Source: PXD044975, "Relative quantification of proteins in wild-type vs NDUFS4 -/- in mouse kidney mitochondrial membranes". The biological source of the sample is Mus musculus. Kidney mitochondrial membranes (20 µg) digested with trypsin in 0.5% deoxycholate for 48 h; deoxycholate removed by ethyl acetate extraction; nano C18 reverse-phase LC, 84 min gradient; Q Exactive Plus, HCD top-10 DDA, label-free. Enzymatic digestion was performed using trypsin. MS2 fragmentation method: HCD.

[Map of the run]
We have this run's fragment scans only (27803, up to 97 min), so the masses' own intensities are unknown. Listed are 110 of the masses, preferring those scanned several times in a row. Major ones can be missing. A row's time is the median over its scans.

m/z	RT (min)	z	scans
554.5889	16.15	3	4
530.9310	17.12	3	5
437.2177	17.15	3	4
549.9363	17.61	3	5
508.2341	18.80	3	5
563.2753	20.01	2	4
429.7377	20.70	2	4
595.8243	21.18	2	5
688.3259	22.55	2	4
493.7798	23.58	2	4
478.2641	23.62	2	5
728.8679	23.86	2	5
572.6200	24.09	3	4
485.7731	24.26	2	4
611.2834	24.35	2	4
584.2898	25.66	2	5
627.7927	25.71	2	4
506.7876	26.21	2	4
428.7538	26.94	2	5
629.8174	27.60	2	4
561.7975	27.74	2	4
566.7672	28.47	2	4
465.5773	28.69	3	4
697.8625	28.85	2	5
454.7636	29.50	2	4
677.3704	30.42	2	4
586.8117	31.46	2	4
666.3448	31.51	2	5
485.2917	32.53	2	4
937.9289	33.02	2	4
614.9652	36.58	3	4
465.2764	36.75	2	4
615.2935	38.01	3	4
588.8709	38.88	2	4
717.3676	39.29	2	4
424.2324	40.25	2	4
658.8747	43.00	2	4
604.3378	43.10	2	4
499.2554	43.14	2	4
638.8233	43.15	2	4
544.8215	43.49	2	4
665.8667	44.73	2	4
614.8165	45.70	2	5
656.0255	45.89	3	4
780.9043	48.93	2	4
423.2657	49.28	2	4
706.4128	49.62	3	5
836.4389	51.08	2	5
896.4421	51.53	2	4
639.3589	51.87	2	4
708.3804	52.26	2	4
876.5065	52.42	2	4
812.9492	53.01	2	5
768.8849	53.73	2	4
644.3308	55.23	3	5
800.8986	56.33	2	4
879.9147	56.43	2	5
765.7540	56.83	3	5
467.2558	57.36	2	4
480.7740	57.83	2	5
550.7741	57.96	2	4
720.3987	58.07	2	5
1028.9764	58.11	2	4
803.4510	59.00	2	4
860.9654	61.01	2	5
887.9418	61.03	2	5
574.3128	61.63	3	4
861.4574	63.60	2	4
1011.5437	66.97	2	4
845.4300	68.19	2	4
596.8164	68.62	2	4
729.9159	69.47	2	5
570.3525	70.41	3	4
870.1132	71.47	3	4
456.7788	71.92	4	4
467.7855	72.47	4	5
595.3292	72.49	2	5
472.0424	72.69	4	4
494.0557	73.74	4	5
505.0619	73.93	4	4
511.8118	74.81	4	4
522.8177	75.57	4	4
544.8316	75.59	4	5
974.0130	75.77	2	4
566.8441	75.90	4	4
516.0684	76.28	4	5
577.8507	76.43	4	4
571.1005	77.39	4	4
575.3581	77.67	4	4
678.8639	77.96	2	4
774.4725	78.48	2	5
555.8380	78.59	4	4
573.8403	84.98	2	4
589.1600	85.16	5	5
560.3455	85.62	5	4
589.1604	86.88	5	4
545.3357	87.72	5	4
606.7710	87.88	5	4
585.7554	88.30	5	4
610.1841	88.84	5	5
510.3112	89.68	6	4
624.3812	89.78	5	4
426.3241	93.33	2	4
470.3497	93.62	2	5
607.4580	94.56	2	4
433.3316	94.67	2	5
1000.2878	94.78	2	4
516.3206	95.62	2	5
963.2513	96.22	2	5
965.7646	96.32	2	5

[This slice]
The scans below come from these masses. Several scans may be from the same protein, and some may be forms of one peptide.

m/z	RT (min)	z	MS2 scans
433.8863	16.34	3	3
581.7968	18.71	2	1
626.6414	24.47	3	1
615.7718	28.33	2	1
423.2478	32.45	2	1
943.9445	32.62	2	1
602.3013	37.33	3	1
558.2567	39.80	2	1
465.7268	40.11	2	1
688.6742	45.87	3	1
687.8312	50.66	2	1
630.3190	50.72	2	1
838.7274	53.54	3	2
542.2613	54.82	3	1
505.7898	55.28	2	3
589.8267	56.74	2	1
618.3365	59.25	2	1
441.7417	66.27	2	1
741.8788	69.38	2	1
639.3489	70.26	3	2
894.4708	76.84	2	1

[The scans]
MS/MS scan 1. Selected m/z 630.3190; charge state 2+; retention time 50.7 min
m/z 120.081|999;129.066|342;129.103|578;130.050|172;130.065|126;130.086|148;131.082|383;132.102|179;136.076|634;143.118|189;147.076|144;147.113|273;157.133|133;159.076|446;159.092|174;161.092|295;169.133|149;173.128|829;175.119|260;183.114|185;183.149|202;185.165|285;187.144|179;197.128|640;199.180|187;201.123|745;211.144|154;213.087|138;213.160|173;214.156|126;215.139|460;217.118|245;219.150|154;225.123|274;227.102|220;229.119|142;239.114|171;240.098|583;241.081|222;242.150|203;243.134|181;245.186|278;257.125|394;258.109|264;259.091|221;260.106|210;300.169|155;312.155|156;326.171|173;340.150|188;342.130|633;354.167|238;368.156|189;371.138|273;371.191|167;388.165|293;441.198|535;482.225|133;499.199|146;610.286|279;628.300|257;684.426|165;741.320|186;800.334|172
Sequence: ELEQQMQQIL
Estimated confidence: 70%
Protein: Carnitine O-palmitoyltransferase 1, liver isoform (Cpt1a, P97742), if the peptide is right
Ions assigned:
m/z 120.081|999 [?];129.066|342 [?];129.103|578 [?];130.050|172 [?];130.065|126 [?];130.086|148 [?];131.082|383 [?];132.102|179 [y1];136.076|634 [?];143.118|189 [?];147.076|144 [?];147.113|273 [?];157.133|133 [?];159.076|446 [?];159.092|174 [?];161.092|295 [?];169.133|149 [?];173.128|829 [?];175.119|260 [?];183.114|185 [?];183.149|202 [?];185.165|285 [?];187.144|179 [?];197.128|640 [?];199.180|187 [?];201.123|745 [?];211.144|154 [?];213.087|138 [?];213.160|173 [?];214.156|126 [?];215.139|460 [a2];217.118|245 [?];219.150|154 [?];225.123|274 [b2-H2O];227.102|220 [?];229.119|142 [?];239.114|171 [?];240.098|583 [?];241.081|222 [?];242.150|203 [?];243.134|181 [b2];245.186|278 [y2];257.125|394 [?];258.109|264 [?];259.091|221 [?];260.106|210 [?];300.169|155 [?];312.155|156 [?];326.171|173 [?];340.150|188 [?];342.130|633 [?];354.167|238 [b3-H2O];368.156|189 [?];371.138|273 [?];371.191|167 [?];388.165|293 [?];441.198|535 [?];482.225|133 [b4-H2O];499.199|146 [?];610.286|279 [b5-H2O];628.300|257 [b5];684.426|165 [?];741.320|186 [b6-H2O];800.334|172 [?]

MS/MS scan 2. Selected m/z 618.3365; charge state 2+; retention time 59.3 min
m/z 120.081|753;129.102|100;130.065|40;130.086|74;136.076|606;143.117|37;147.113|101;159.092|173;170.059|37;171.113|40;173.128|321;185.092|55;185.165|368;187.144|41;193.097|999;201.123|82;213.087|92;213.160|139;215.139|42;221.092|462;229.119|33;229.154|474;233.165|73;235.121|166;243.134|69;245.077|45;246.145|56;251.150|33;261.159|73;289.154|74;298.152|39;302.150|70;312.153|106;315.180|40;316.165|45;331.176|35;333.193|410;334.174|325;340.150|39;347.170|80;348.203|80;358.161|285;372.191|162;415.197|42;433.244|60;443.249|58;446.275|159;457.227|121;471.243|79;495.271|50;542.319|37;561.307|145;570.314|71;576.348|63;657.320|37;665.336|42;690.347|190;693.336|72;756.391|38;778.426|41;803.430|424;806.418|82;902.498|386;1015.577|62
Sequence: GYIVIEDLWK
Estimated confidence: 99%
Protein: MICOS complex subunit Mic26 (Apoo, Q9DCZ4)
Ions assigned:
m/z 120.081|753 [?];129.102|100 [y1-H2O];130.065|40 [?];130.086|74 [y1-NH3];136.076|606 [immonium Y];143.117|37 [?];147.113|101 [y1];159.092|173 [immonium W];170.059|37 [?];171.113|40 [?];173.128|321 [?];185.092|55 [?];185.165|368 [int. IV-CO];187.144|41 [?];193.097|999 [a2];201.123|82 [int. DL-CO];213.087|92 [?];213.160|139 [int. IV];215.139|42 [int. IE-CO];221.092|462 [b2];229.119|33 [int. DL];229.154|474 [?];233.165|73 [?];235.121|166 [?];243.134|69 [int. IE];245.077|45 [int. ED];246.145|56 [?];251.150|33 [?];261.159|73 [?];289.154|74 [?];298.152|39 [?];302.150|70 [?];312.153|106 [?];315.180|40 [y2-H2O];316.165|45 [b3-H2O];331.176|35 [?];333.193|410 [y2];334.174|325 [b3];340.150|39 [int. IED-H2O];347.170|80 [?];348.203|80 [?];358.161|285 [int. IED];372.191|162 [?];415.197|42 [int. DLW];433.244|60 [b4];443.249|58 [?];446.275|159 [y3];457.227|121 [int. VIED];471.243|79 [int. IEDL];495.271|50 [?];542.319|37 [?];561.307|145 [y4];570.314|71 [?];576.348|63 [?];657.320|37 [?];665.336|42 [?];690.347|190 [y5];693.336|72 [?];756.391|38 [?];778.426|41 [?];803.430|424 [y6];806.418|82 [?];902.498|386 [y7];1015.577|62 [y8]

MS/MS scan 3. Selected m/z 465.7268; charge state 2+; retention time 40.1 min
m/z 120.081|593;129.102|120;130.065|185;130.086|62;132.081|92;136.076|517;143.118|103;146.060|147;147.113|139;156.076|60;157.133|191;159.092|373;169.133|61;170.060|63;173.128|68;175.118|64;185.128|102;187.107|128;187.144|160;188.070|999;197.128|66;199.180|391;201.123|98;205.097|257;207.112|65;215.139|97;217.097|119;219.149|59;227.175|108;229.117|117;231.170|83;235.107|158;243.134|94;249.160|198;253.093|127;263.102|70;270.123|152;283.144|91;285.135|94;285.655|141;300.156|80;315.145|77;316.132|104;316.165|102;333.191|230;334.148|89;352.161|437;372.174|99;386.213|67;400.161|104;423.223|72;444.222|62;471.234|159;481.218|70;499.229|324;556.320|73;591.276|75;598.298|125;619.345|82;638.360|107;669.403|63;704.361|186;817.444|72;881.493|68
Sequence: VDHFVQW
Estimated confidence: 95%
Protein: MICOS complex subunit Mic26 (Apoo, Q9DCZ4)
Ions assigned:
m/z 120.081|593 [immonium F];129.102|120 [?];130.065|185 [?];130.086|62 [?];132.081|92 [?];136.076|517 [?];143.118|103 [?];146.060|147 [?];147.113|139 [?];156.076|60 [?];157.133|191 [?];159.092|373 [immonium W];169.133|61 [?];170.060|63 [?];173.128|68 [?];175.118|64 [?];185.128|102 [?];187.107|128 [a2];187.144|160 [?];188.070|999 [?];197.128|66 [?];199.180|391 [?];201.123|98 [?];205.097|257 [y1];207.112|65 [?];215.139|97 [?];217.097|119 [?];219.149|59 [?];227.175|108 [?];229.117|117 [?];231.170|83 [?];235.107|158 [?];243.134|94 [?];249.160|198 [?];253.093|127 [?];263.102|70 [?];270.123|152 [?];283.144|91 [?];285.135|94 [?];285.655|141 [?];300.156|80 [?];315.145|77 [y2-H2O];316.132|104 [y2-NH3];316.165|102 [?];333.191|230 [?];334.148|89 [b3-H2O];352.161|437 [b3];372.174|99 [?];386.213|67 [?];400.161|104 [int. DHF];423.223|72 [?];444.222|62 [?];471.234|159 [a4];481.218|70 [b4-H2O];499.229|324 [b4];556.320|73 [?];591.276|75 [?];598.298|125 [b5];619.345|82 [?];638.360|107 [?];669.403|63 [?];704.361|186 [?];817.444|72 [?];881.493|68 [?]

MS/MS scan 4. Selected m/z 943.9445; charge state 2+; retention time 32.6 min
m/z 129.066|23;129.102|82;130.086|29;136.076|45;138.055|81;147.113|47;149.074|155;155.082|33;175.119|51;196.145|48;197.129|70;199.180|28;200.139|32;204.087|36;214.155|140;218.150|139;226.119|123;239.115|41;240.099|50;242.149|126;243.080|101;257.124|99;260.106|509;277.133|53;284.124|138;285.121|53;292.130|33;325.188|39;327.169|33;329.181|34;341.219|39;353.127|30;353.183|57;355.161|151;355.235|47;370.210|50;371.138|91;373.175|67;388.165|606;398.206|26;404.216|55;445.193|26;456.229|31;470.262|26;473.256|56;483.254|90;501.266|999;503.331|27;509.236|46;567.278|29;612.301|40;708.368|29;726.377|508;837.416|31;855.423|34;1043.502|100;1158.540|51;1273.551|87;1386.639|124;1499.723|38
Sequence: MQQILDDTSEPQPGEAK
Estimated confidence: 99%
Protein: Carnitine O-palmitoyltransferase 1, liver isoform (Cpt1a, P97742)
Ions assigned:
m/z 129.066|23 [?];129.102|82 [y1-H2O];130.086|29 [y1-NH3];136.076|45 [?];138.055|81 [?];147.113|47 [y1];149.074|155 [?];155.082|33 [int. PG];175.119|51 [?];196.145|48 [?];197.129|70 [?];199.180|28 [?];200.139|32 [y2-H2O];204.087|36 [?];214.155|140 [int. QI-CO];218.150|139 [y2];226.119|123 [int. PQ];239.115|41 [?];240.099|50 [?];242.149|126 [int. QI];243.080|101 [b2-NH3];257.124|99 [int. QQ];260.106|509 [b2];277.133|53 [?];284.124|138 [int. PGE];285.121|53 [?];292.130|33 [?];325.188|39 [?];327.169|33 [?];329.181|34 [y3-H2O];341.219|39 [?];353.127|30 [?];353.183|57 [?];355.161|151 [int. EPQ];355.235|47 [int. QIL];370.210|50 [int. QQI];371.138|91 [b3-NH3];373.175|67 [?];388.165|606 [b3];398.206|26 [?];404.216|55 [y4];445.193|26 [int. LDDT];456.229|31 [?];470.262|26 [int. QILD];473.256|56 [?];483.254|90 [y5-H2O];501.266|999 [y5];503.331|27 [?];509.236|46 [int. PQPGE];567.278|29 [?];612.301|40 [y6-NH3];708.368|29 [y7-H2O];726.377|508 [y7];837.416|31 [y8-H2O];855.423|34 [y8];1043.502|100 [y10];1158.540|51 [y11];1273.551|87 [y12];1386.639|124 [?];1499.723|38 [y14]

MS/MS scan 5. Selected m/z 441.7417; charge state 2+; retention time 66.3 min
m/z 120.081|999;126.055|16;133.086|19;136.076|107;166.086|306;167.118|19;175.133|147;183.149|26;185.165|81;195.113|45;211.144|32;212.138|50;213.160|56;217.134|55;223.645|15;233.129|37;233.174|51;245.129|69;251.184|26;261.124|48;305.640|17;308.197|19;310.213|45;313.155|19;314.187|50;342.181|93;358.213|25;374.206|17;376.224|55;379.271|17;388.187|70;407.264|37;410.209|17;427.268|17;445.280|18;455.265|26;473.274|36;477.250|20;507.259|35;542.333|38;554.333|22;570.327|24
Sequence: LVYPPFF
Estimated confidence: 95%
Protein: MICOS complex subunit Mic26 (Apoo, Q9DCZ4)
Ions assigned:
m/z 120.081|999 [immonium F];126.055|16 [?];133.086|19 [?];136.076|107 [immonium Y];166.086|306 [y1];167.118|19 [int. PP-CO];175.133|147 [?];183.149|26 [?];185.165|81 [a2];195.113|45 [int. PP];211.144|32 [?];212.138|50 [?];213.160|56 [b2];217.134|55 [int. PF-CO];223.645|15 [?];233.129|37 [int. YP-CO];233.174|51 [?];245.129|69 [int. PF];251.184|26 [?];261.124|48 [int. YP];305.640|17 [?];308.197|19 [?];310.213|45 [?];313.155|19 [y2];314.187|50 [?];342.181|93 [int. PPF];358.213|25 [b3-H2O];374.206|17 [?];376.224|55 [b3];379.271|17 [?];388.187|70 [?];407.264|37 [?];410.209|17 [y3];427.268|17 [?];445.280|18 [a4];455.265|26 [b4-H2O];473.274|36 [b4];477.250|20 [?];507.259|35 [y4];542.333|38 [a5];554.333|22 [?];570.327|24 [b5]

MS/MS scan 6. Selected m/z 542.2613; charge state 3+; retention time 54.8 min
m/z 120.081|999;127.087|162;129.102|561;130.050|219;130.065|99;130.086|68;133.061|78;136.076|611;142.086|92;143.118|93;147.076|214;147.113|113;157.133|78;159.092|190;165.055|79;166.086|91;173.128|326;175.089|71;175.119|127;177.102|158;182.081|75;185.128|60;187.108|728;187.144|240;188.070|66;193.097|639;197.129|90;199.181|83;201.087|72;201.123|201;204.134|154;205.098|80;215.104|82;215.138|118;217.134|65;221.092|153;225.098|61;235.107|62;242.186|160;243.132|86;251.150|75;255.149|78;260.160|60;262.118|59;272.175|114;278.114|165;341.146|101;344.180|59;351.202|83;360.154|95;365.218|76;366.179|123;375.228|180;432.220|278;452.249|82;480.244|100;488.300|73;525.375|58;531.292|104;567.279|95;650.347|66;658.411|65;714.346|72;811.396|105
Sequence: DVDLHSFPFDTFGK
Estimated confidence: 95%
Protein: Carnitine O-palmitoyltransferase 1, liver isoform (Cpt1a, P97742)
Ions assigned:
m/z 120.081|999 [immonium F];127.087|162 [?];129.102|561 [y1-H2O];130.050|219 [?];130.065|99 [?];130.086|68 [y1-NH3];133.061|78 [?];136.076|611 [?];142.086|92 [?];143.118|93 [?];147.076|214 [?];147.113|113 [y1];157.133|78 [?];159.092|190 [?];165.055|79 [?];166.086|91 [?];173.128|326 [?];175.089|71 [?];175.119|127 [?];177.102|158 [?];182.081|75 [?];185.128|60 [?];187.108|728 [a2];187.144|240 [?];188.070|66 [?];193.097|639 [?];197.129|90 [?];199.181|83 [?];201.087|72 [?];201.123|201 [?];204.134|154 [y2];205.098|80 [?];215.104|82 [b2];215.138|118 [?];217.134|65 [?];221.092|153 [?];225.098|61 [?];235.107|62 [?];242.186|160 [?];243.132|86 [?];251.150|75 [?];255.149|78 [?];260.160|60 [?];262.118|59 [?];272.175|114 [?];278.114|165 [?];341.146|101 [?];344.180|59 [?];351.202|83 [y3];360.154|95 [int. PFD];365.218|76 [?];366.179|123 [int. DLH];375.228|180 [?];432.220|278 [?];452.249|82 [y4];480.244|100 [?];488.300|73 [?];525.375|58 [?];531.292|104 [?];567.279|95 [y5];650.347|66 [?];658.411|65 [?];714.346|72 [y6];811.396|105 [y7]

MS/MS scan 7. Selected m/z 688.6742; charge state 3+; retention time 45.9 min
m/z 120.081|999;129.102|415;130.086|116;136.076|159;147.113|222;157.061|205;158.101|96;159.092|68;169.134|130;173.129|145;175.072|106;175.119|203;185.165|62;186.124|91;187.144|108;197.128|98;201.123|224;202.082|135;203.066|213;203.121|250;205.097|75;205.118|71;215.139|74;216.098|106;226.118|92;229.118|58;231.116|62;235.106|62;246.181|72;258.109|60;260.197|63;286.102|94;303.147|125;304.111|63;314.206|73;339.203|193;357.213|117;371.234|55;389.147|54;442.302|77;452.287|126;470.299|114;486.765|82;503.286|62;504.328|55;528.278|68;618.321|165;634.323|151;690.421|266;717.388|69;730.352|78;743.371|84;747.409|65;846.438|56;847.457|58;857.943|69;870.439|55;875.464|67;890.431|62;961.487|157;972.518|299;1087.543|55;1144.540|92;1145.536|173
Sequence: SDFGGTGGGKLDPGAIMEQVK
Estimated confidence: 99%
Protein: Mitochondrial import inner membrane translocase subunit Tim13 (Timm13, P62075)
Ions assigned:
m/z 120.081|999 [immonium F];129.102|415 [y1-H2O];130.086|116 [y1-NH3];136.076|159 [?];147.113|222 [y1];157.061|205 [?];158.101|96 [?];159.092|68 [?];169.134|130 [?];173.129|145 [?];175.072|106 [a2];175.119|203 [?];185.165|62 [?];186.124|91 [?];187.144|108 [?];197.128|98 [?];201.123|224 [?];202.082|135 [?];203.066|213 [b2];203.121|250 [?];205.097|75 [?];205.118|71 [?];215.139|74 [?];216.098|106 [int. GGT];226.118|92 [int. PGA];229.118|58 [?];231.116|62 [?];235.106|62 [?];246.181|72 [y2];258.109|60 [?];260.197|63 [?];286.102|94 [?];303.147|125 [?];304.111|63 [?];314.206|73 [?];339.203|193 [int. PGAI];357.213|117 [y3-NH3];371.234|55 [?];389.147|54 [b4-H2O];442.302|77 [?];452.287|126 [?];470.299|114 [?];486.765|82 [y9^2];503.286|62 [y4];504.328|55 [?];528.278|68 [?];618.321|165 [?];634.323|151 [y5];690.421|266 [?];717.388|69 [?];730.352|78 [?];743.371|84 [?];747.409|65 [y6];846.438|56 [?];847.457|58 [?];857.943|69 [y18^2];870.439|55 [?];875.464|67 [y8];890.431|62 [?];961.487|157 [?];972.518|299 [y9];1087.543|55 [y10];1144.540|92 [?];1145.536|173 [?]

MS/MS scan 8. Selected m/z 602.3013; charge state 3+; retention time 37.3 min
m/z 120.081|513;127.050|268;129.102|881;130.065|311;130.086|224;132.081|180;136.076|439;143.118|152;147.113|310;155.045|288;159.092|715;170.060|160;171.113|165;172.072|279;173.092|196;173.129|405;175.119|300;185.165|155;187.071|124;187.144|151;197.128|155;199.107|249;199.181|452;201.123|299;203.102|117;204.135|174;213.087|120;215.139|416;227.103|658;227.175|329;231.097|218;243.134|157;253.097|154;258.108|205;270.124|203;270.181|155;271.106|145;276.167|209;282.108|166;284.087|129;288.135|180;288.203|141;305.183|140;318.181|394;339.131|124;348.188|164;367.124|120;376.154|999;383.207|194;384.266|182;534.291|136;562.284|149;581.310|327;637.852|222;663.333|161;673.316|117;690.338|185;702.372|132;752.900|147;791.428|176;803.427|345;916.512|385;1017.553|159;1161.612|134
Sequence: GNETEIGEALKESVGSGK
Estimated confidence: 99%
Protein: Aldo-keto reductase family 1 member A1 (Akr1a1, Q9JII6)
Ions assigned:
m/z 120.081|513 [?];127.050|268 [?];129.102|881 [y1-H2O];130.065|311 [?];130.086|224 [y1-NH3];132.081|180 [?];136.076|439 [?];143.118|152 [?];147.113|310 [y1];155.045|288 [b2-NH3];159.092|715 [?];170.060|160 [?];171.113|165 [?];172.072|279 [b2];173.092|196 [?];173.129|405 [?];175.119|300 [?];185.165|155 [?];187.071|124 [?];187.144|151 [?];197.128|155 [?];199.107|249 [?];199.181|452 [?];201.123|299 [?];203.102|117 [?];204.135|174 [y2];213.087|120 [?];215.139|416 [?];227.103|658 [?];227.175|329 [?];231.097|218 [?];243.134|157 [?];253.097|154 [?];258.108|205 [?];270.124|203 [?];270.181|155 [?];271.106|145 [?];276.167|209 [?];282.108|166 [?];284.087|129 [b3-NH3];288.135|180 [?];288.203|141 [?];305.183|140 [?];318.181|394 [?];339.131|124 [?];348.188|164 [y4];367.124|120 [?];376.154|999 [?];383.207|194 [?];384.266|182 [?];534.291|136 [y6];562.284|149 [?];581.310|327 [y12^2];637.852|222 [y13^2];663.333|161 [y7];673.316|117 [?];690.338|185 [?];702.372|132 [y14^2];752.900|147 [y15^2];791.428|176 [y8];803.427|345 [?];916.512|385 [?];1017.553|159 [?];1161.612|134 [y12]

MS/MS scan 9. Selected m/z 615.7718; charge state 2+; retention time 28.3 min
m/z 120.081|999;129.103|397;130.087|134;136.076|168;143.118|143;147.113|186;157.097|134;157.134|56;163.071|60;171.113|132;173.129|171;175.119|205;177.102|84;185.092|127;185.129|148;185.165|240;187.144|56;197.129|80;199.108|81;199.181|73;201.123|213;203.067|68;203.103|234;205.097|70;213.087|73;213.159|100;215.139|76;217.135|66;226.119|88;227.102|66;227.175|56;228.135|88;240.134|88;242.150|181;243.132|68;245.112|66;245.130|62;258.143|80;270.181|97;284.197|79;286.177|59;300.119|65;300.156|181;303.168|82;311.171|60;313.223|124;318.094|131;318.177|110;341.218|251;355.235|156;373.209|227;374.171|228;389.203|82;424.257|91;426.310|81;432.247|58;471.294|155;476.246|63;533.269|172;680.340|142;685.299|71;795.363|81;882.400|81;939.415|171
Sequence: SGFGSDFGGTGGGK
Estimated confidence: 99%
Protein: Mitochondrial import inner membrane translocase subunit Tim13 (Timm13, P62075)
Ions assigned:
m/z 120.081|999 [immonium F];129.103|397 [y1-H2O];130.087|134 [y1-NH3];136.076|168 [?];143.118|143 [?];147.113|186 [y1];157.097|134 [?];157.134|56 [?];163.071|60 [?];171.113|132 [?];173.129|171 [?];175.119|205 [?];177.102|84 [?];185.092|127 [?];185.129|148 [?];185.165|240 [?];187.144|56 [?];197.129|80 [?];199.108|81 [?];199.181|73 [?];201.123|213 [?];203.067|68 [?];203.103|234 [?];205.097|70 [?];213.087|73 [?];213.159|100 [?];215.139|76 [?];217.135|66 [?];226.119|88 [?];227.102|66 [?];227.175|56 [?];228.135|88 [?];240.134|88 [?];242.150|181 [?];243.132|68 [?];245.112|66 [?];245.130|62 [?];258.143|80 [?];270.181|97 [?];284.197|79 [?];286.177|59 [?];300.119|65 [?];300.156|181 [?];303.168|82 [?];311.171|60 [?];313.223|124 [?];318.094|131 [?];318.177|110 [y4];341.218|251 [?];355.235|156 [?];373.209|227 [?];374.171|228 [?];389.203|82 [?];424.257|91 [?];426.310|81 [?];432.247|58 [?];471.294|155 [?];476.246|63 [y6];533.269|172 [y7];680.340|142 [y8];685.299|71 [?];795.363|81 [y9];882.400|81 [y10];939.415|171 [y11]

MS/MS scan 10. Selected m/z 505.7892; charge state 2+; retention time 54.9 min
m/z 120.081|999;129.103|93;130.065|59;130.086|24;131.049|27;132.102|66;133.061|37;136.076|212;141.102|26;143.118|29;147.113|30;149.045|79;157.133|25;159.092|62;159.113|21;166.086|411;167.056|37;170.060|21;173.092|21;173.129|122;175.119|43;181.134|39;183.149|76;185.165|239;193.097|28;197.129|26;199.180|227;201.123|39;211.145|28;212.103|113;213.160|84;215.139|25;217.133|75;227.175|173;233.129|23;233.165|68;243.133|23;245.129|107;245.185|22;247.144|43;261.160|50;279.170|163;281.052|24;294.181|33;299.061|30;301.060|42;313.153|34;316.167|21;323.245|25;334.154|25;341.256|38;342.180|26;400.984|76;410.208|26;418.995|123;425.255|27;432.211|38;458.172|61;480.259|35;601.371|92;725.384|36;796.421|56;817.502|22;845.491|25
Compared with scan 5, this peptide measures about 128.10 Da heavier. Shared peaks include that scan's y1, y2 and y3. Moved by the same mass: scan 5's b2 to 341.256 (b3 here), b4 to 601.371 (b5 here).
Sequence: KLVYPPFF
Estimated confidence: 90%
Protein: MICOS complex subunit Mic26 (Apoo, Q9DCZ4)
Ions assigned:
m/z 120.081|999 [immonium F];129.103|93 [?];130.065|59 [?];130.086|24 [?];131.049|27 [?];132.102|66 [?];133.061|37 [?];136.076|212 [immonium Y];141.102|26 [?];143.118|29 [?];147.113|30 [?];149.045|79 [?];157.133|25 [?];159.092|62 [?];159.113|21 [?];166.086|411 [y1];167.056|37 [?];170.060|21 [?];173.092|21 [?];173.129|122 [?];175.119|43 [?];181.134|39 [?];183.149|76 [?];185.165|239 [?];193.097|28 [?];197.129|26 [?];199.180|227 [?];201.123|39 [?];211.145|28 [?];212.103|113 [?];213.160|84 [?];215.139|25 [?];217.133|75 [?];227.175|173 [?];233.129|23 [?];233.165|68 [?];243.133|23 [?];245.129|107 [?];245.185|22 [?];247.144|43 [?];261.160|50 [?];279.170|163 [?];281.052|24 [?];294.181|33 [?];299.061|30 [?];301.060|42 [?];313.153|34 [y2];316.167|21 [?];323.245|25 [b3-H2O];334.154|25 [?];341.256|38 [b3];342.180|26 [int. PPF];400.984|76 [?];410.208|26 [y3];418.995|123 [?];425.255|27 [?];432.211|38 [?];458.172|61 [?];480.259|35 [?];601.371|92 [b5];725.384|36 [?];796.421|56 [?];817.502|22 [a7];845.491|25 [b7]

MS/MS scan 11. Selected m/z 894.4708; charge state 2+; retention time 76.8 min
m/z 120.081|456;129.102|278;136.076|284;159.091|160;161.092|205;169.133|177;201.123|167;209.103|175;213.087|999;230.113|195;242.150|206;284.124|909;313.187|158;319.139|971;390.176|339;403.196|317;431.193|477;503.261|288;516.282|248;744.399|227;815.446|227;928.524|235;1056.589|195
Sequence: TSPDAFIQLALQLAHY
Estimated confidence: 90%
Protein: Carnitine O-palmitoyltransferase 1, liver isoform (Cpt1a, P97742)
Ions assigned:
m/z 120.081|456 [immonium F];129.102|278 [?];136.076|284 [immonium Y];159.091|160 [?];161.092|205 [a2];169.133|177 [?];201.123|167 [?];209.103|175 [int. AH];213.087|999 [int. PD];230.113|195 [?];242.150|206 [int. IQ];284.124|909 [int. PDA];313.187|158 [int. QLA];319.139|971 [y2];390.176|339 [y3];403.196|317 [?];431.193|477 [int. PDAF];503.261|288 [y4];516.282|248 [?];744.399|227 [y6];815.446|227 [y7];928.524|235 [y8];1056.589|195 [y9]

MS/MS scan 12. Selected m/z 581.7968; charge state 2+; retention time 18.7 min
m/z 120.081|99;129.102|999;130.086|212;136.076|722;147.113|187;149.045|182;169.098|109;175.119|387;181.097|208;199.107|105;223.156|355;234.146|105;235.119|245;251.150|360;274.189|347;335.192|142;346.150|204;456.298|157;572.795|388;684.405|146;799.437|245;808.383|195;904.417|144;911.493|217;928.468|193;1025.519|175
Sequence: HPEDVEPALR
Estimated confidence: 99%
Protein: Aldo-keto reductase family 1 member A1 (Akr1a1, Q9JII6)
Ions assigned:
m/z 120.081|99 [?];129.102|999 [?];130.086|212 [?];136.076|722 [?];147.113|187 [?];149.045|182 [?];169.098|109 [?];175.119|387 [y1];181.097|208 [?];199.107|105 [?];223.156|355 [?];234.146|105 [?];235.119|245 [b2];251.150|360 [?];274.189|347 [?];335.192|142 [?];346.150|204 [b3-H2O];456.298|157 [y4];572.795|388 [p-H2O^2];684.405|146 [y6];799.437|245 [y7];808.383|195 [?];904.417|144 [?];911.493|217 [?];928.468|193 [y8];1025.519|175 [y9]

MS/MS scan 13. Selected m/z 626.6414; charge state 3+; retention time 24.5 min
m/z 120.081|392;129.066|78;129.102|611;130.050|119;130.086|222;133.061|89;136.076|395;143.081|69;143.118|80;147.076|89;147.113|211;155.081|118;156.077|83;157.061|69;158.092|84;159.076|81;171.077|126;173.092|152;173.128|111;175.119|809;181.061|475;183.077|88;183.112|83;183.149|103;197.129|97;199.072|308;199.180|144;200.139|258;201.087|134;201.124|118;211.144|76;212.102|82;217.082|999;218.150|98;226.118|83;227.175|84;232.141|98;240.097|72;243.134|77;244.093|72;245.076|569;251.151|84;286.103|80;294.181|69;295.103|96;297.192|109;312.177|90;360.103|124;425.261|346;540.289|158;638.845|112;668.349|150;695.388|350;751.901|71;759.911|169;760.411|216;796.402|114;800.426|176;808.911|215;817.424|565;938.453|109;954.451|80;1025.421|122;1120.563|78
Sequence: DEDEIRPVQQQDLHR
Estimated confidence: 99%
Protein: Outer mitochondrial transmembrane helix translocase (Atad1, Q9D5T0)
Ions assigned:
m/z 120.081|392 [?];129.066|78 [?];129.102|611 [?];130.050|119 [?];130.086|222 [?];133.061|89 [?];136.076|395 [?];143.081|69 [?];143.118|80 [?];147.076|89 [?];147.113|211 [?];155.081|118 [?];156.077|83 [?];157.061|69 [?];158.092|84 [y1-NH3];159.076|81 [?];171.077|126 [?];173.092|152 [?];173.128|111 [?];175.119|809 [y1];181.061|475 [?];183.077|88 [?];183.112|83 [?];183.149|103 [?];197.129|97 [int. PV];199.072|308 [?];199.180|144 [?];200.139|258 [?];201.087|134 [?];201.124|118 [?];211.144|76 [?];212.102|82 [?];217.082|999 [a2];218.150|98 [?];226.118|83 [?];227.175|84 [?];232.141|98 [?];240.097|72 [?];243.134|77 [int. EI];244.093|72 [int. QD];245.076|569 [b2];251.151|84 [int. LH];286.103|80 [?];294.181|69 [?];295.103|96 [?];297.192|109 [?];312.177|90 [y2];360.103|124 [b3];425.261|346 [y3];540.289|158 [y4];638.845|112 [y10^2];668.349|150 [y5];695.388|350 [y11^2];751.901|71 [?];759.911|169 [y12^2];760.411|216 [y12^2 M+1];796.402|114 [y6];800.426|176 [?];808.911|215 [y13-NH3^2];817.424|565 [y13^2];938.453|109 [?];954.451|80 [b8];1025.421|122 [?];1120.563|78 [?]

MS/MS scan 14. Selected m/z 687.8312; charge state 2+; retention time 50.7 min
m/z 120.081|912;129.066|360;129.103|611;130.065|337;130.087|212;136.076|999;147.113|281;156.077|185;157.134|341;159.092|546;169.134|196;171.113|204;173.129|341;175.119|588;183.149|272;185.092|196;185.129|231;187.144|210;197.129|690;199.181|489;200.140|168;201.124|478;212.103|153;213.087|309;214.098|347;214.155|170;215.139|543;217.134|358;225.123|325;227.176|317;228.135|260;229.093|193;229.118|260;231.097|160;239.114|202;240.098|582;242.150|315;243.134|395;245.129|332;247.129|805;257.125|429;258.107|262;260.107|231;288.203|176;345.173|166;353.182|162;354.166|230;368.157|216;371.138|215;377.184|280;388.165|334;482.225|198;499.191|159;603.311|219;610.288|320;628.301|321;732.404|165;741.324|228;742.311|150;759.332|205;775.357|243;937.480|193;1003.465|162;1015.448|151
Sequence: ELEQQMQQILD
Estimated confidence: 99%
Protein: Carnitine O-palmitoyltransferase 1, liver isoform (Cpt1a, P97742)
Ions assigned:
m/z 120.081|912 [?];129.066|360 [?];129.103|611 [?];130.065|337 [?];130.087|212 [?];136.076|999 [?];147.113|281 [?];156.077|185 [?];157.134|341 [?];159.092|546 [?];169.134|196 [?];171.113|204 [?];173.129|341 [?];175.119|588 [?];183.149|272 [?];185.092|196 [?];185.129|231 [?];187.144|210 [?];197.129|690 [?];199.181|489 [?];200.140|168 [?];201.124|478 [?];212.103|153 [?];213.087|309 [?];214.098|347 [?];214.155|170 [?];215.139|543 [a2];217.134|358 [?];225.123|325 [b2-H2O];227.176|317 [?];228.135|260 [?];229.093|193 [?];229.118|260 [y2-H2O];231.097|160 [?];239.114|202 [?];240.098|582 [?];242.150|315 [?];243.134|395 [b2];245.129|332 [?];247.129|805 [y2];257.125|429 [?];258.107|262 [?];260.107|231 [?];288.203|176 [?];345.173|166 [?];353.182|162 [?];354.166|230 [b3-H2O];368.157|216 [?];371.138|215 [?];377.184|280 [?];388.165|334 [int. QQM];482.225|198 [b4-H2O];499.191|159 [?];603.311|219 [?];610.288|320 [b5-H2O];628.301|321 [?];732.404|165 [?];741.324|228 [b6-H2O];742.311|150 [b6-NH3];759.332|205 [b6];775.357|243 [?];937.480|193 [?];1003.465|162 [?];1015.448|151 [b8]

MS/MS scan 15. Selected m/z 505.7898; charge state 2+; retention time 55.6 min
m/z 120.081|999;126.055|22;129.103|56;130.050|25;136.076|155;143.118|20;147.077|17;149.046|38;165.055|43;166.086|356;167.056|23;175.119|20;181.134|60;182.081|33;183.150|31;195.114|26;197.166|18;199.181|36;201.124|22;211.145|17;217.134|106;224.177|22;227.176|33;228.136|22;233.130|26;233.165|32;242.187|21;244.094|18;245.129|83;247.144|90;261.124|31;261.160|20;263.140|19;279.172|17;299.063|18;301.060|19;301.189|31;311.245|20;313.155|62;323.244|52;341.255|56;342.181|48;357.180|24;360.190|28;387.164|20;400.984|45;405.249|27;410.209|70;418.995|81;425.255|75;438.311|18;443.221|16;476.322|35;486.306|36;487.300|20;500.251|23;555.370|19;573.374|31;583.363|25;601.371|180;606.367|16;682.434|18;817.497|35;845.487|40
Same precursor as scan 10. Shared peaks include that scan's b3, b5, b7, y1, y2 and y3.
Sequence: KLVYPPFF
Estimated confidence: 95%
Protein: MICOS complex subunit Mic26 (Apoo, Q9DCZ4)
Ions assigned:
m/z 120.081|999 [immonium F];126.055|22 [?];129.103|56 [?];130.050|25 [?];136.076|155 [immonium Y];143.118|20 [?];147.077|17 [?];149.046|38 [?];165.055|43 [?];166.086|356 [y1];167.056|23 [?];175.119|20 [?];181.134|60 [?];182.081|33 [?];183.150|31 [?];195.114|26 [int. PP];197.166|18 [?];199.181|36 [?];201.124|22 [?];211.145|17 [?];217.134|106 [int. PF-CO];224.177|22 [b2-H2O];227.176|33 [?];228.136|22 [?];233.130|26 [int. YP-CO];233.165|32 [?];242.187|21 [b2];244.094|18 [?];245.129|83 [int. PF];247.144|90 [?];261.124|31 [int. YP];261.160|20 [?];263.140|19 [int. VY];279.172|17 [?];299.063|18 [?];301.060|19 [?];301.189|31 [b5^2];311.245|20 [?];313.155|62 [y2];323.244|52 [b3-H2O];341.255|56 [b3];342.181|48 [int. PPF];357.180|24 [?];360.190|28 [int. VYP];387.164|20 [?];400.984|45 [?];405.249|27 [?];410.209|70 [y3];418.995|81 [?];425.255|75 [?];438.311|18 [?];443.221|16 [?];476.322|35 [?];486.306|36 [b4-H2O];487.300|20 [?];500.251|23 [?];555.370|19 [?];573.374|31 [a5];583.363|25 [b5-H2O];601.371|180 [b5];606.367|16 [?];682.434|18 [?];817.497|35 [a7];845.487|40 [b7]

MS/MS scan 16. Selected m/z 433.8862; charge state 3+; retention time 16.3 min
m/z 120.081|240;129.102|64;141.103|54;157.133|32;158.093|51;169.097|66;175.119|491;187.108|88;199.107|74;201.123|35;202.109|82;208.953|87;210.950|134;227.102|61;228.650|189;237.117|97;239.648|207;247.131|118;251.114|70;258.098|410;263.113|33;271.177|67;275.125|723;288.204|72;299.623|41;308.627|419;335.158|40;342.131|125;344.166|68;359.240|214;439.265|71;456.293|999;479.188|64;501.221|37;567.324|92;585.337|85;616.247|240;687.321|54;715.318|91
Sequence: HHPEDVEPALR
Estimated confidence: 99%
Protein: Aldo-keto reductase family 1 member A1 (Akr1a1, Q9JII6)
Ions assigned:
m/z 120.081|240 [?];129.102|64 [?];141.103|54 [int. PA-CO];157.133|32 [?];158.093|51 [y1-NH3];169.097|66 [int. PA];175.119|491 [y1];187.108|88 [?];199.107|74 [int. PE-CO];201.123|35 [?];202.109|82 [?];208.953|87 [?];210.950|134 [?];227.102|61 [int. PE];228.650|189 [y4^2];237.117|97 [?];239.648|207 [?];247.131|118 [a2];251.114|70 [b4^2];258.098|410 [?];263.113|33 [?];271.177|67 [y2-NH3];275.125|723 [b2];288.204|72 [y2];299.623|41 [b5-H2O^2];308.627|419 [b5^2];335.158|40 [?];342.131|125 [int. PED];344.166|68 [?];359.240|214 [y3];439.265|71 [y4-NH3];456.293|999 [y4];479.188|64 [int. HPED];501.221|37 [b4];567.324|92 [y5-H2O];585.337|85 [y5];616.247|240 [b5];687.321|54 [a6];715.318|91 [b6]

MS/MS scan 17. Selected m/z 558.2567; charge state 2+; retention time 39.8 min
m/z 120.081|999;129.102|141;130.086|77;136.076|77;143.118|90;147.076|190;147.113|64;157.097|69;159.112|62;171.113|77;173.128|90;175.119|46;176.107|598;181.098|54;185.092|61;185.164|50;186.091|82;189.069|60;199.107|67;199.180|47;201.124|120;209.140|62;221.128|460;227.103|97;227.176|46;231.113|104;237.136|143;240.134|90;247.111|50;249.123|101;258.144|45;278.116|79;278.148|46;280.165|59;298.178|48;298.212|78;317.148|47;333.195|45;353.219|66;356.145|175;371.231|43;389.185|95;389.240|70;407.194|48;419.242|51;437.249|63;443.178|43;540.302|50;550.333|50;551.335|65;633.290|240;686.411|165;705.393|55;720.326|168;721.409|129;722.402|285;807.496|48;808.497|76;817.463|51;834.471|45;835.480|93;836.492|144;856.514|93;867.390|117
Sequence: FTFSPEEMK
Estimated confidence: 99%
Protein: Aldo-keto reductase family 1 member A1 (Akr1a1, Q9JII6)
Ions assigned:
m/z 120.081|999 [immonium F];129.102|141 [y1-H2O];130.086|77 [y1-NH3];136.076|77 [?];143.118|90 [?];147.076|190 [?];147.113|64 [y1];157.097|69 [?];159.112|62 [?];171.113|77 [?];173.128|90 [?];175.119|46 [?];176.107|598 [?];181.098|54 [?];185.092|61 [?];185.164|50 [?];186.091|82 [?];189.069|60 [?];199.107|67 [?];199.180|47 [?];201.124|120 [?];209.140|62 [?];221.128|460 [a2];227.103|97 [?];227.176|46 [?];231.113|104 [b2-H2O];237.136|143 [?];240.134|90 [?];247.111|50 [?];249.123|101 [b2];258.144|45 [?];278.116|79 [?];278.148|46 [?];280.165|59 [?];298.178|48 [?];298.212|78 [?];317.148|47 [y5^2];333.195|45 [?];353.219|66 [?];356.145|175 [int. PEE];371.231|43 [?];389.185|95 [y3-H2O];389.240|70 [?];407.194|48 [y3];419.242|51 [?];437.249|63 [?];443.178|43 [int. SPEE];540.302|50 [?];550.333|50 [?];551.335|65 [?];633.290|240 [y5];686.411|165 [?];705.393|55 [?];720.326|168 [y6];721.409|129 [?];722.402|285 [?];807.496|48 [?];808.497|76 [?];817.463|51 [?];834.471|45 [?];835.480|93 [?];836.492|144 [?];856.514|93 [?];867.390|117 [y7]

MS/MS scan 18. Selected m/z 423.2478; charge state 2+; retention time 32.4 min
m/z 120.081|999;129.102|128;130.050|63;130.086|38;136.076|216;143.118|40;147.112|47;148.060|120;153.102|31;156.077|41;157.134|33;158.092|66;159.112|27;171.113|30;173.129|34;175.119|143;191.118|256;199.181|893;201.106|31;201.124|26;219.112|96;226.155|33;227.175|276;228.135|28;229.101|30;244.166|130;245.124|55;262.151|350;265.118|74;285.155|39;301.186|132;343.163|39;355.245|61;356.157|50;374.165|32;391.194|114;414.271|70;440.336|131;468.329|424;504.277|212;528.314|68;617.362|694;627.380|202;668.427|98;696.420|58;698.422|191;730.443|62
Sequence: FAVNLGPK
Estimated confidence: 99%
Protein: Carnitine O-palmitoyltransferase 1, liver isoform (Cpt1a, P97742)
Ions assigned:
m/z 120.081|999 [immonium F];129.102|128 [y1-H2O];130.050|63 [?];130.086|38 [y1-NH3];136.076|216 [?];143.118|40 [?];147.112|47 [y1];148.060|120 [?];153.102|31 [?];156.077|41 [?];157.134|33 [?];158.092|66 [?];159.112|27 [?];171.113|30 [?];173.129|34 [?];175.119|143 [?];191.118|256 [a2];199.181|893 [?];201.106|31 [?];201.124|26 [?];219.112|96 [b2];226.155|33 [y2-H2O];227.175|276 [?];228.135|28 [?];229.101|30 [?];244.166|130 [y2];245.124|55 [?];262.151|350 [?];265.118|74 [?];285.155|39 [int. AVN];301.186|132 [y3];343.163|39 [?];355.245|61 [?];356.157|50 [?];374.165|32 [?];391.194|114 [?];414.271|70 [y4];440.336|131 [?];468.329|424 [?];504.277|212 [?];528.314|68 [y5];617.362|694 [?];627.380|202 [y6];668.427|98 [?];696.420|58 [?];698.422|191 [y7];730.443|62 [?]

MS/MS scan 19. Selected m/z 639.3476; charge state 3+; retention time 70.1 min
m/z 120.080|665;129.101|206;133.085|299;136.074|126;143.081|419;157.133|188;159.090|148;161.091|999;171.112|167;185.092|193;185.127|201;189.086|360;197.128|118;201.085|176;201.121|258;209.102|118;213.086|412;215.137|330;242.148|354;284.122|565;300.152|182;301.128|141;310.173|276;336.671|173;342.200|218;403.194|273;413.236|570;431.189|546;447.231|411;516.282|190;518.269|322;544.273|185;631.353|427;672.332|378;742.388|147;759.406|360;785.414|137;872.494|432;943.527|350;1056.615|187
Against scan 11, this peptide measures about 128.09 Da heavier. Moved by the same mass: scan 11's y2 to 447.231 (y3 here), y3 to 518.269 (y4 here), y4 to 631.353 (y5 here), y6 to 872.494 (y7 here), y7 to 943.527 (y8 here).
Sequence: TSPDAFIQLALQLAHYK
Estimated confidence: 99%
Protein: Carnitine O-palmitoyltransferase 1, liver isoform (Cpt1a, P97742)
Ions assigned:
m/z 120.080|665 [immonium F];129.101|206 [y1-H2O];133.085|299 [?];136.074|126 [immonium Y];143.081|419 [?];157.133|188 [int. LA-CO];159.090|148 [?];161.091|999 [a2];171.112|167 [?];185.092|193 [int. SP];185.127|201 [int. LA];189.086|360 [b2];197.128|118 [?];201.085|176 [?];201.121|258 [?];209.102|118 [int. AH];213.086|412 [int. PD];215.137|330 [?];242.148|354 [int. IQ];284.122|565 [int. PDA];300.152|182 [?];301.128|141 [int. HY];310.173|276 [y2];336.671|173 [?];342.200|218 [?];403.194|273 [?];413.236|570 [?];431.189|546 [int. PDAF];447.231|411 [y3];516.282|190 [?];518.269|322 [y4];544.273|185 [int. PDAFI];631.353|427 [y5];672.332|378 [int. PDAFIQ];742.388|147 [y6-NH3];759.406|360 [y6];785.414|137 [?];872.494|432 [y7];943.527|350 [y8];1056.615|187 [y9]

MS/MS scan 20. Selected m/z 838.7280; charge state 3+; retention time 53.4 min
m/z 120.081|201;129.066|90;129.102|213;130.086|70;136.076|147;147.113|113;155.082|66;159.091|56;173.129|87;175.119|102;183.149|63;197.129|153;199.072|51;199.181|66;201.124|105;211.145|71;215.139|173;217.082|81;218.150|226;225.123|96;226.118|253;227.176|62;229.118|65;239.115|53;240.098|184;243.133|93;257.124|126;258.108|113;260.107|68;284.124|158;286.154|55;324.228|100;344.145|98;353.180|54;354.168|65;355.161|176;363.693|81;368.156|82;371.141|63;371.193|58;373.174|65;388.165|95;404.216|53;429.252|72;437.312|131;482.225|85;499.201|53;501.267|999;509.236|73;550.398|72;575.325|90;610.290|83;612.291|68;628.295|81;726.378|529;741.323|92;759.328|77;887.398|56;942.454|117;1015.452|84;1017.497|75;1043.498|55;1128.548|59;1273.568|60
Compared with scan 4, this peptide measures about 627.29 Da heavier. Shared peaks include scan 4's y1, y2, y4, y5, y7, y10 and y12. Shifted by that mass: that scan's b2 to 887.398 (b7 here), b3 to 1015.452 (b8 here).
Sequence: ELEQQMQQILDDTSEPQPGEAK
Estimated confidence: 99%
Protein: Carnitine O-palmitoyltransferase 1, liver isoform (Cpt1a, P97742)
Ions assigned:
m/z 120.081|201 [?];129.066|90 [?];129.102|213 [y1-H2O];130.086|70 [y1-NH3];136.076|147 [?];147.113|113 [y1];155.082|66 [int. PG];159.091|56 [?];173.129|87 [?];175.119|102 [?];183.149|63 [?];197.129|153 [?];199.072|51 [int. DT-H2O];199.181|66 [int. IL-CO];201.124|105 [y2-NH3];211.145|71 [?];215.139|173 [a2];217.082|81 [int. DT];218.150|226 [y2];225.123|96 [b2-H2O];226.118|253 [int. PQ];227.176|62 [int. IL];229.118|65 [int. LD];239.115|53 [?];240.098|184 [int. EQ-H2O];243.133|93 [b2];257.124|126 [int. QQ];258.108|113 [int. EQ];260.107|68 [int. QM];284.124|158 [int. PGE];286.154|55 [?];324.228|100 [?];344.145|98 [int. LDD];353.180|54 [int. LEQ-H2O];354.168|65 [b3-H2O];355.161|176 [int. EPQ];363.693|81 [y7^2];368.156|82 [?];371.141|63 [?];371.193|58 [int. LEQ];373.174|65 [?];388.165|95 [int. QQM];404.216|53 [y4];429.252|72 [?];437.312|131 [?];482.225|85 [b4-H2O];499.201|53 [?];501.267|999 [y5];509.236|73 [int. PQPGE];550.398|72 [?];575.325|90 [?];610.290|83 [b5-H2O];612.291|68 [?];628.295|81 [b5];726.378|529 [y7];741.323|92 [b6-H2O];759.328|77 [b6];887.398|56 [b7];942.454|117 [y9];1015.452|84 [b8];1017.497|75 [?];1043.498|55 [y10];1128.548|59 [?];1273.568|60 [y12]

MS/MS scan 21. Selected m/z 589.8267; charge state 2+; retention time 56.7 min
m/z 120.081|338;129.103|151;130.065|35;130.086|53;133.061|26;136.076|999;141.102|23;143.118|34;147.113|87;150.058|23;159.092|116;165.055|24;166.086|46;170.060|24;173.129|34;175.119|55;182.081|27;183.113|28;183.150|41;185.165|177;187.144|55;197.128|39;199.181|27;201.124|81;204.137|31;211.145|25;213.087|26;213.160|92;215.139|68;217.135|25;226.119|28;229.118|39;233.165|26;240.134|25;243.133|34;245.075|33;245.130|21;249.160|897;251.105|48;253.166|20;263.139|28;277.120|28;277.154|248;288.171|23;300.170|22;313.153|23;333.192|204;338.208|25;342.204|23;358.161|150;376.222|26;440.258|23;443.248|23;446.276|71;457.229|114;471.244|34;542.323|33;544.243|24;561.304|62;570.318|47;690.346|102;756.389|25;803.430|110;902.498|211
Relative to scan 2, this peptide measures about 57.02 Da lighter. Shared peaks include that scan's y1, y2, y3, y4, y5, y6 and y7. Shifted by that mass: that scan's b3 to 277.154 (b2 here), b4 to 376.222 (b3 here).
Sequence: YIVIEDLWK
Estimated confidence: 99%
Protein: MICOS complex subunit Mic26 (Apoo, Q9DCZ4)
Ions assigned:
m/z 120.081|338 [?];129.103|151 [y1-H2O];130.065|35 [?];130.086|53 [y1-NH3];133.061|26 [?];136.076|999 [immonium Y];141.102|23 [?];143.118|34 [?];147.113|87 [y1];150.058|23 [?];159.092|116 [immonium W];165.055|24 [?];166.086|46 [?];170.060|24 [?];173.129|34 [?];175.119|55 [?];182.081|27 [?];183.113|28 [?];183.150|41 [?];185.165|177 [int. IV-CO];187.144|55 [?];197.128|39 [?];199.181|27 [?];201.124|81 [int. DL-CO];204.137|31 [?];211.145|25 [?];213.087|26 [?];213.160|92 [int. IV];215.139|68 [int. IE-CO];217.135|25 [?];226.119|28 [?];229.118|39 [int. DL];233.165|26 [?];240.134|25 [?];243.133|34 [int. IE];245.075|33 [int. ED];245.130|21 [?];249.160|897 [a2];251.105|48 [?];253.166|20 [?];263.139|28 [?];277.120|28 [?];277.154|248 [b2];288.171|23 [?];300.170|22 [int. LW];313.153|23 [?];333.192|204 [y2];338.208|25 [?];342.204|23 [int. VIE];358.161|150 [int. IED];376.222|26 [b3];440.258|23 [?];443.248|23 [?];446.276|71 [y3];457.229|114 [int. VIED];471.244|34 [int. IEDL];542.323|33 [?];544.243|24 [int. EDLW];561.304|62 [y4];570.318|47 [?];690.346|102 [y5];756.389|25 [?];803.430|110 [y6];902.498|211 [y7]

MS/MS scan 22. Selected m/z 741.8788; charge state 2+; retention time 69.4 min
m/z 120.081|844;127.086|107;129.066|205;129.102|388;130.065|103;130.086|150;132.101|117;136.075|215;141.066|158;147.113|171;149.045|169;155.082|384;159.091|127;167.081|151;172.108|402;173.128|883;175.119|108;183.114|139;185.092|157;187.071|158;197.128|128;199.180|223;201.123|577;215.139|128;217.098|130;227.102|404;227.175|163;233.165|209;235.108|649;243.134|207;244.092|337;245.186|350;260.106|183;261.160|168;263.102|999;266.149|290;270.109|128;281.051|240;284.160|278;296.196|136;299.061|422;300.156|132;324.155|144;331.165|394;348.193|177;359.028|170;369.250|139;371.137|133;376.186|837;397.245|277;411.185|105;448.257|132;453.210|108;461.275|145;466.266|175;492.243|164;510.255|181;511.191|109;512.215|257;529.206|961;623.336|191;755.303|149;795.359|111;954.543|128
Sequence: GADPGMPEPSVLSLL
Estimated confidence: 75%
Protein: Mitochondrial import receptor subunit TOM7 homolog (Tomm7, Q9D173), if the peptide is right
Ions assigned:
m/z 120.081|844 [?];127.086|107 [?];129.066|205 [b2];129.102|388 [?];130.065|103 [?];130.086|150 [?];132.101|117 [y1];136.075|215 [?];141.066|158 [?];147.113|171 [?];149.045|169 [?];155.082|384 [?];159.091|127 [?];167.081|151 [?];172.108|402 [?];173.128|883 [?];175.119|108 [?];183.114|139 [?];185.092|157 [?];187.071|158 [?];197.128|128 [?];199.180|223 [?];201.123|577 [?];215.139|128 [?];217.098|130 [?];227.102|404 [?];227.175|163 [y2-H2O];233.165|209 [?];235.108|649 [?];243.134|207 [?];244.092|337 [b3];245.186|350 [y2];260.106|183 [?];261.160|168 [?];263.102|999 [?];266.149|290 [?];270.109|128 [?];281.051|240 [?];284.160|278 [?];296.196|136 [?];299.061|422 [?];300.156|132 [?];324.155|144 [?];331.165|394 [?];348.193|177 [?];359.028|170 [?];369.250|139 [?];371.137|133 [?];376.186|837 [?];397.245|277 [?];411.185|105 [?];448.257|132 [?];453.210|108 [?];461.275|145 [?];466.266|175 [?];492.243|164 [?];510.255|181 [?];511.191|109 [b6-H2O];512.215|257 [?];529.206|961 [b6];623.336|191 [?];755.303|149 [b8];795.359|111 [?];954.543|128 [y9]

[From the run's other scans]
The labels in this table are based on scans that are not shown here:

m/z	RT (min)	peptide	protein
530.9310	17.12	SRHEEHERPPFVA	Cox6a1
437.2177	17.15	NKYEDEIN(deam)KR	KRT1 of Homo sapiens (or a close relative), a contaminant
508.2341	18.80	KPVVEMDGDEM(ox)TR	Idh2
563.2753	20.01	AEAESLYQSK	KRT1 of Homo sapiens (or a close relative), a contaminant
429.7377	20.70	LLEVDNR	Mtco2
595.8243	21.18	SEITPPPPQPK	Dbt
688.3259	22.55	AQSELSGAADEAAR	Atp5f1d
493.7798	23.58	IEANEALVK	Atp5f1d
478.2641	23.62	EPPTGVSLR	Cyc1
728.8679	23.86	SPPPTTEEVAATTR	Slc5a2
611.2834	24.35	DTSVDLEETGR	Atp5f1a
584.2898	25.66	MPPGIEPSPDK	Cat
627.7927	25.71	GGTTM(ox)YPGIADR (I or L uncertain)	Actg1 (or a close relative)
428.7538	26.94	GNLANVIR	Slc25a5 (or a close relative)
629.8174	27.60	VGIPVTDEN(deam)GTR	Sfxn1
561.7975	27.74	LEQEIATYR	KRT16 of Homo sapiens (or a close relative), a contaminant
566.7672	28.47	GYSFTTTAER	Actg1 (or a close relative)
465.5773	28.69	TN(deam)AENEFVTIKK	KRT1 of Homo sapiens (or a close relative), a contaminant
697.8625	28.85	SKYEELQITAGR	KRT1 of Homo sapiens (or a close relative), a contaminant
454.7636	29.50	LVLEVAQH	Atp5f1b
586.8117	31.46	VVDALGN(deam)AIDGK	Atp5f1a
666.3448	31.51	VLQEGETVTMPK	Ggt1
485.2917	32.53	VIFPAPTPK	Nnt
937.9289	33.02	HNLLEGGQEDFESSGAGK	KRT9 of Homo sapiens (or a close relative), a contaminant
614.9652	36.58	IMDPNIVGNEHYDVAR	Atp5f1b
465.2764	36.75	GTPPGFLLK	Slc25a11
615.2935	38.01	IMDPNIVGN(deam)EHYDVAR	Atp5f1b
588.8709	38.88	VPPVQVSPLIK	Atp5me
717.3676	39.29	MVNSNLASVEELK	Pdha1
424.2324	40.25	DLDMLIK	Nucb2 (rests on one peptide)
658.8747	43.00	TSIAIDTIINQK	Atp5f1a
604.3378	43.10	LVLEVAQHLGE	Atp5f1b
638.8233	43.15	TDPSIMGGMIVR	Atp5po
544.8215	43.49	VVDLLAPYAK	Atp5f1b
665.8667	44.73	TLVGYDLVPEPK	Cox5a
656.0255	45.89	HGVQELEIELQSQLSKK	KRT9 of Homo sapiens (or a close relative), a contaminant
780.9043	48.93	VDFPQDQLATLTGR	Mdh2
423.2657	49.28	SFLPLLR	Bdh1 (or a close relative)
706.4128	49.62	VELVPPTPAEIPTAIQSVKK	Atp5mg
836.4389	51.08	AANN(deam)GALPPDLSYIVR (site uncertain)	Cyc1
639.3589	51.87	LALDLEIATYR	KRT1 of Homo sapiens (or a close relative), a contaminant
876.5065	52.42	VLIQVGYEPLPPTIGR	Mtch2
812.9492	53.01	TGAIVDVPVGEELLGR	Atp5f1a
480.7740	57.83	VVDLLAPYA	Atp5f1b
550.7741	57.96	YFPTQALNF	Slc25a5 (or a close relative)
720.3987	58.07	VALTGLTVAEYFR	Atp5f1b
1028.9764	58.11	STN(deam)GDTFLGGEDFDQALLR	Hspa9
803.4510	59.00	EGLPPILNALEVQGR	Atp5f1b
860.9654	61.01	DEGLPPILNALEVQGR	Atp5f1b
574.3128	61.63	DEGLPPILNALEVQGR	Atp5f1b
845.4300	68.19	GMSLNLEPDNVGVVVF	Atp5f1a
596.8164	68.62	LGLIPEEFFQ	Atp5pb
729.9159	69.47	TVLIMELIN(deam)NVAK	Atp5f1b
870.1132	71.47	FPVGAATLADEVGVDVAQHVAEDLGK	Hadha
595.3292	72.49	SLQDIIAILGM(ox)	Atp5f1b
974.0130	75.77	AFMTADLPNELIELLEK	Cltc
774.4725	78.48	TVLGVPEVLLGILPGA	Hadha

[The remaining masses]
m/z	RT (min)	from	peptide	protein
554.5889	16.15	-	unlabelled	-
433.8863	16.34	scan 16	HHPEDVEPALR	Akr1a1
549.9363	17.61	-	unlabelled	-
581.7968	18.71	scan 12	HPEDVEPALR	Akr1a1
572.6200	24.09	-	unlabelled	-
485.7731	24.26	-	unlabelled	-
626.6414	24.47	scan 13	DEDEIRPVQQQDLHR	Atad1
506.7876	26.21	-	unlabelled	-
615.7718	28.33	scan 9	SGFGSDFGGTGGGK	Timm13
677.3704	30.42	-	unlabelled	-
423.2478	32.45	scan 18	FAVNLGPK	Cpt1a
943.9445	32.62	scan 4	MQQILDDTSEPQPGEAK	Cpt1a
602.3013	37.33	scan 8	GNETEIGEALKESVGSGK	Akr1a1
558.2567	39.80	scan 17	FTFSPEEMK	Akr1a1
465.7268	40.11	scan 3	VDHFVQW	Apoo
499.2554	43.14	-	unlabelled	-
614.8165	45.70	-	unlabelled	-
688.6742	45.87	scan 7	SDFGGTGGGKLDPGAIMEQVK	Timm13
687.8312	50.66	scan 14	ELEQQMQQILD	Cpt1a
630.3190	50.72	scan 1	ELEQQMQQIL (uncertain)	Cpt1a, if the peptide is right
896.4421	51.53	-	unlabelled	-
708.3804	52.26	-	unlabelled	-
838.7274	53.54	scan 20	ELEQQMQQILDDTSEPQPGEAK	Cpt1a
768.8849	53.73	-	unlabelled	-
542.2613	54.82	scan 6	DVDLHSFPFDTFGK	Cpt1a
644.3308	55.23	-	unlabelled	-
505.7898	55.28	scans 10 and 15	KLVYPPFF	Apoo
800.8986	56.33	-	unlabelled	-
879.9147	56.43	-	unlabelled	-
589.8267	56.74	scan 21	YIVIEDLWK	Apoo
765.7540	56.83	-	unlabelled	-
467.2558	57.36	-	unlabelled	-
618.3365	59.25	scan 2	GYIVIEDLWK	Apoo
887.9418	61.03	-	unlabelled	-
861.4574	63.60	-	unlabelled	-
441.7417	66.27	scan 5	LVYPPFF	Apoo
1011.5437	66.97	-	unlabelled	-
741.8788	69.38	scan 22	GADPGMPEPSVLSLL (uncertain)	Tomm7, if the peptide is right
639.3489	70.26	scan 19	TSPDAFIQLALQLAHYK	Cpt1a
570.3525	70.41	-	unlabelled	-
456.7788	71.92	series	probably a PEG-type polymer or detergent, in a series with steps of C2H4O	-
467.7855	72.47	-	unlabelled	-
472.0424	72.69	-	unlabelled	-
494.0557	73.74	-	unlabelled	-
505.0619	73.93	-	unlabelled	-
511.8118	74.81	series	probably a PEG-type polymer or detergent, in a series with steps of C2H4O	-
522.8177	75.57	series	probably a PEG-type polymer or detergent, in a series with steps of C2H4O	-
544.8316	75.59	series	probably a PEG-type polymer or detergent, in a series with steps of C2H4O	-
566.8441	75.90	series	probably a PEG-type polymer or detergent, in a series with steps of C2H4O	-
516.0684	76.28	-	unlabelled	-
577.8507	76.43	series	probably a PEG-type polymer or detergent, in a series with steps of C2H4O	-
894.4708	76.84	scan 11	TSPDAFIQLALQLAHY	Cpt1a
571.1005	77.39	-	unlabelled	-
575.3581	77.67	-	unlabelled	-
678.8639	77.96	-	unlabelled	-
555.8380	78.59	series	probably a PEG-type polymer or detergent, in a series with steps of C2H4O	-
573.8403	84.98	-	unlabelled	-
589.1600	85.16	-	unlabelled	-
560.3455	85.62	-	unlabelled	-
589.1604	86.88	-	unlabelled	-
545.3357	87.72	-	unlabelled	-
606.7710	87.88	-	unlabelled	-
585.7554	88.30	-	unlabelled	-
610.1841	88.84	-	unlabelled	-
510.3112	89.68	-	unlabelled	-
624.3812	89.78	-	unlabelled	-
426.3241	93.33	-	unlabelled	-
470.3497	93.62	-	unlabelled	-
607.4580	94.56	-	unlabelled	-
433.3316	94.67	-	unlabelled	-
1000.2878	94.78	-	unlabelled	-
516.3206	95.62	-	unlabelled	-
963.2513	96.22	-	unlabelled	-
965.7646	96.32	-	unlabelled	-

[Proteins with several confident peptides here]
- Scans 2, 3, 5, 10, 15 and 21: 5 peptides of MICOS complex subunit Mic26 (Apoo, Q9DCZ4). These scans cover residues 89-95, 135-142 and 173-182 of its 198 residues.
- Scans 4, 6, 11, 14, 18, 19 and 20: 7 peptides of Carnitine O-palmitoyltransferase 1, liver isoform (Cpt1a, P97742). These scans cover residues 209-216, 358-379, 543-556 and 564-580 of its 773 residues. Scan 1 may belong here too.
- Scans 7 and 9: 2 peptides of Mitochondrial import inner membrane translocase subunit Tim13 (Timm13, P62075). These scans cover residues 3-27 of its 95 residues.
- Scans 8, 12, 16 and 17: 4 peptides of Aldo-keto reductase family 1 member A1 (Akr1a1, Q9JII6). These scans cover residues 51-68, 86-96 and 279-287 of its 325 residues.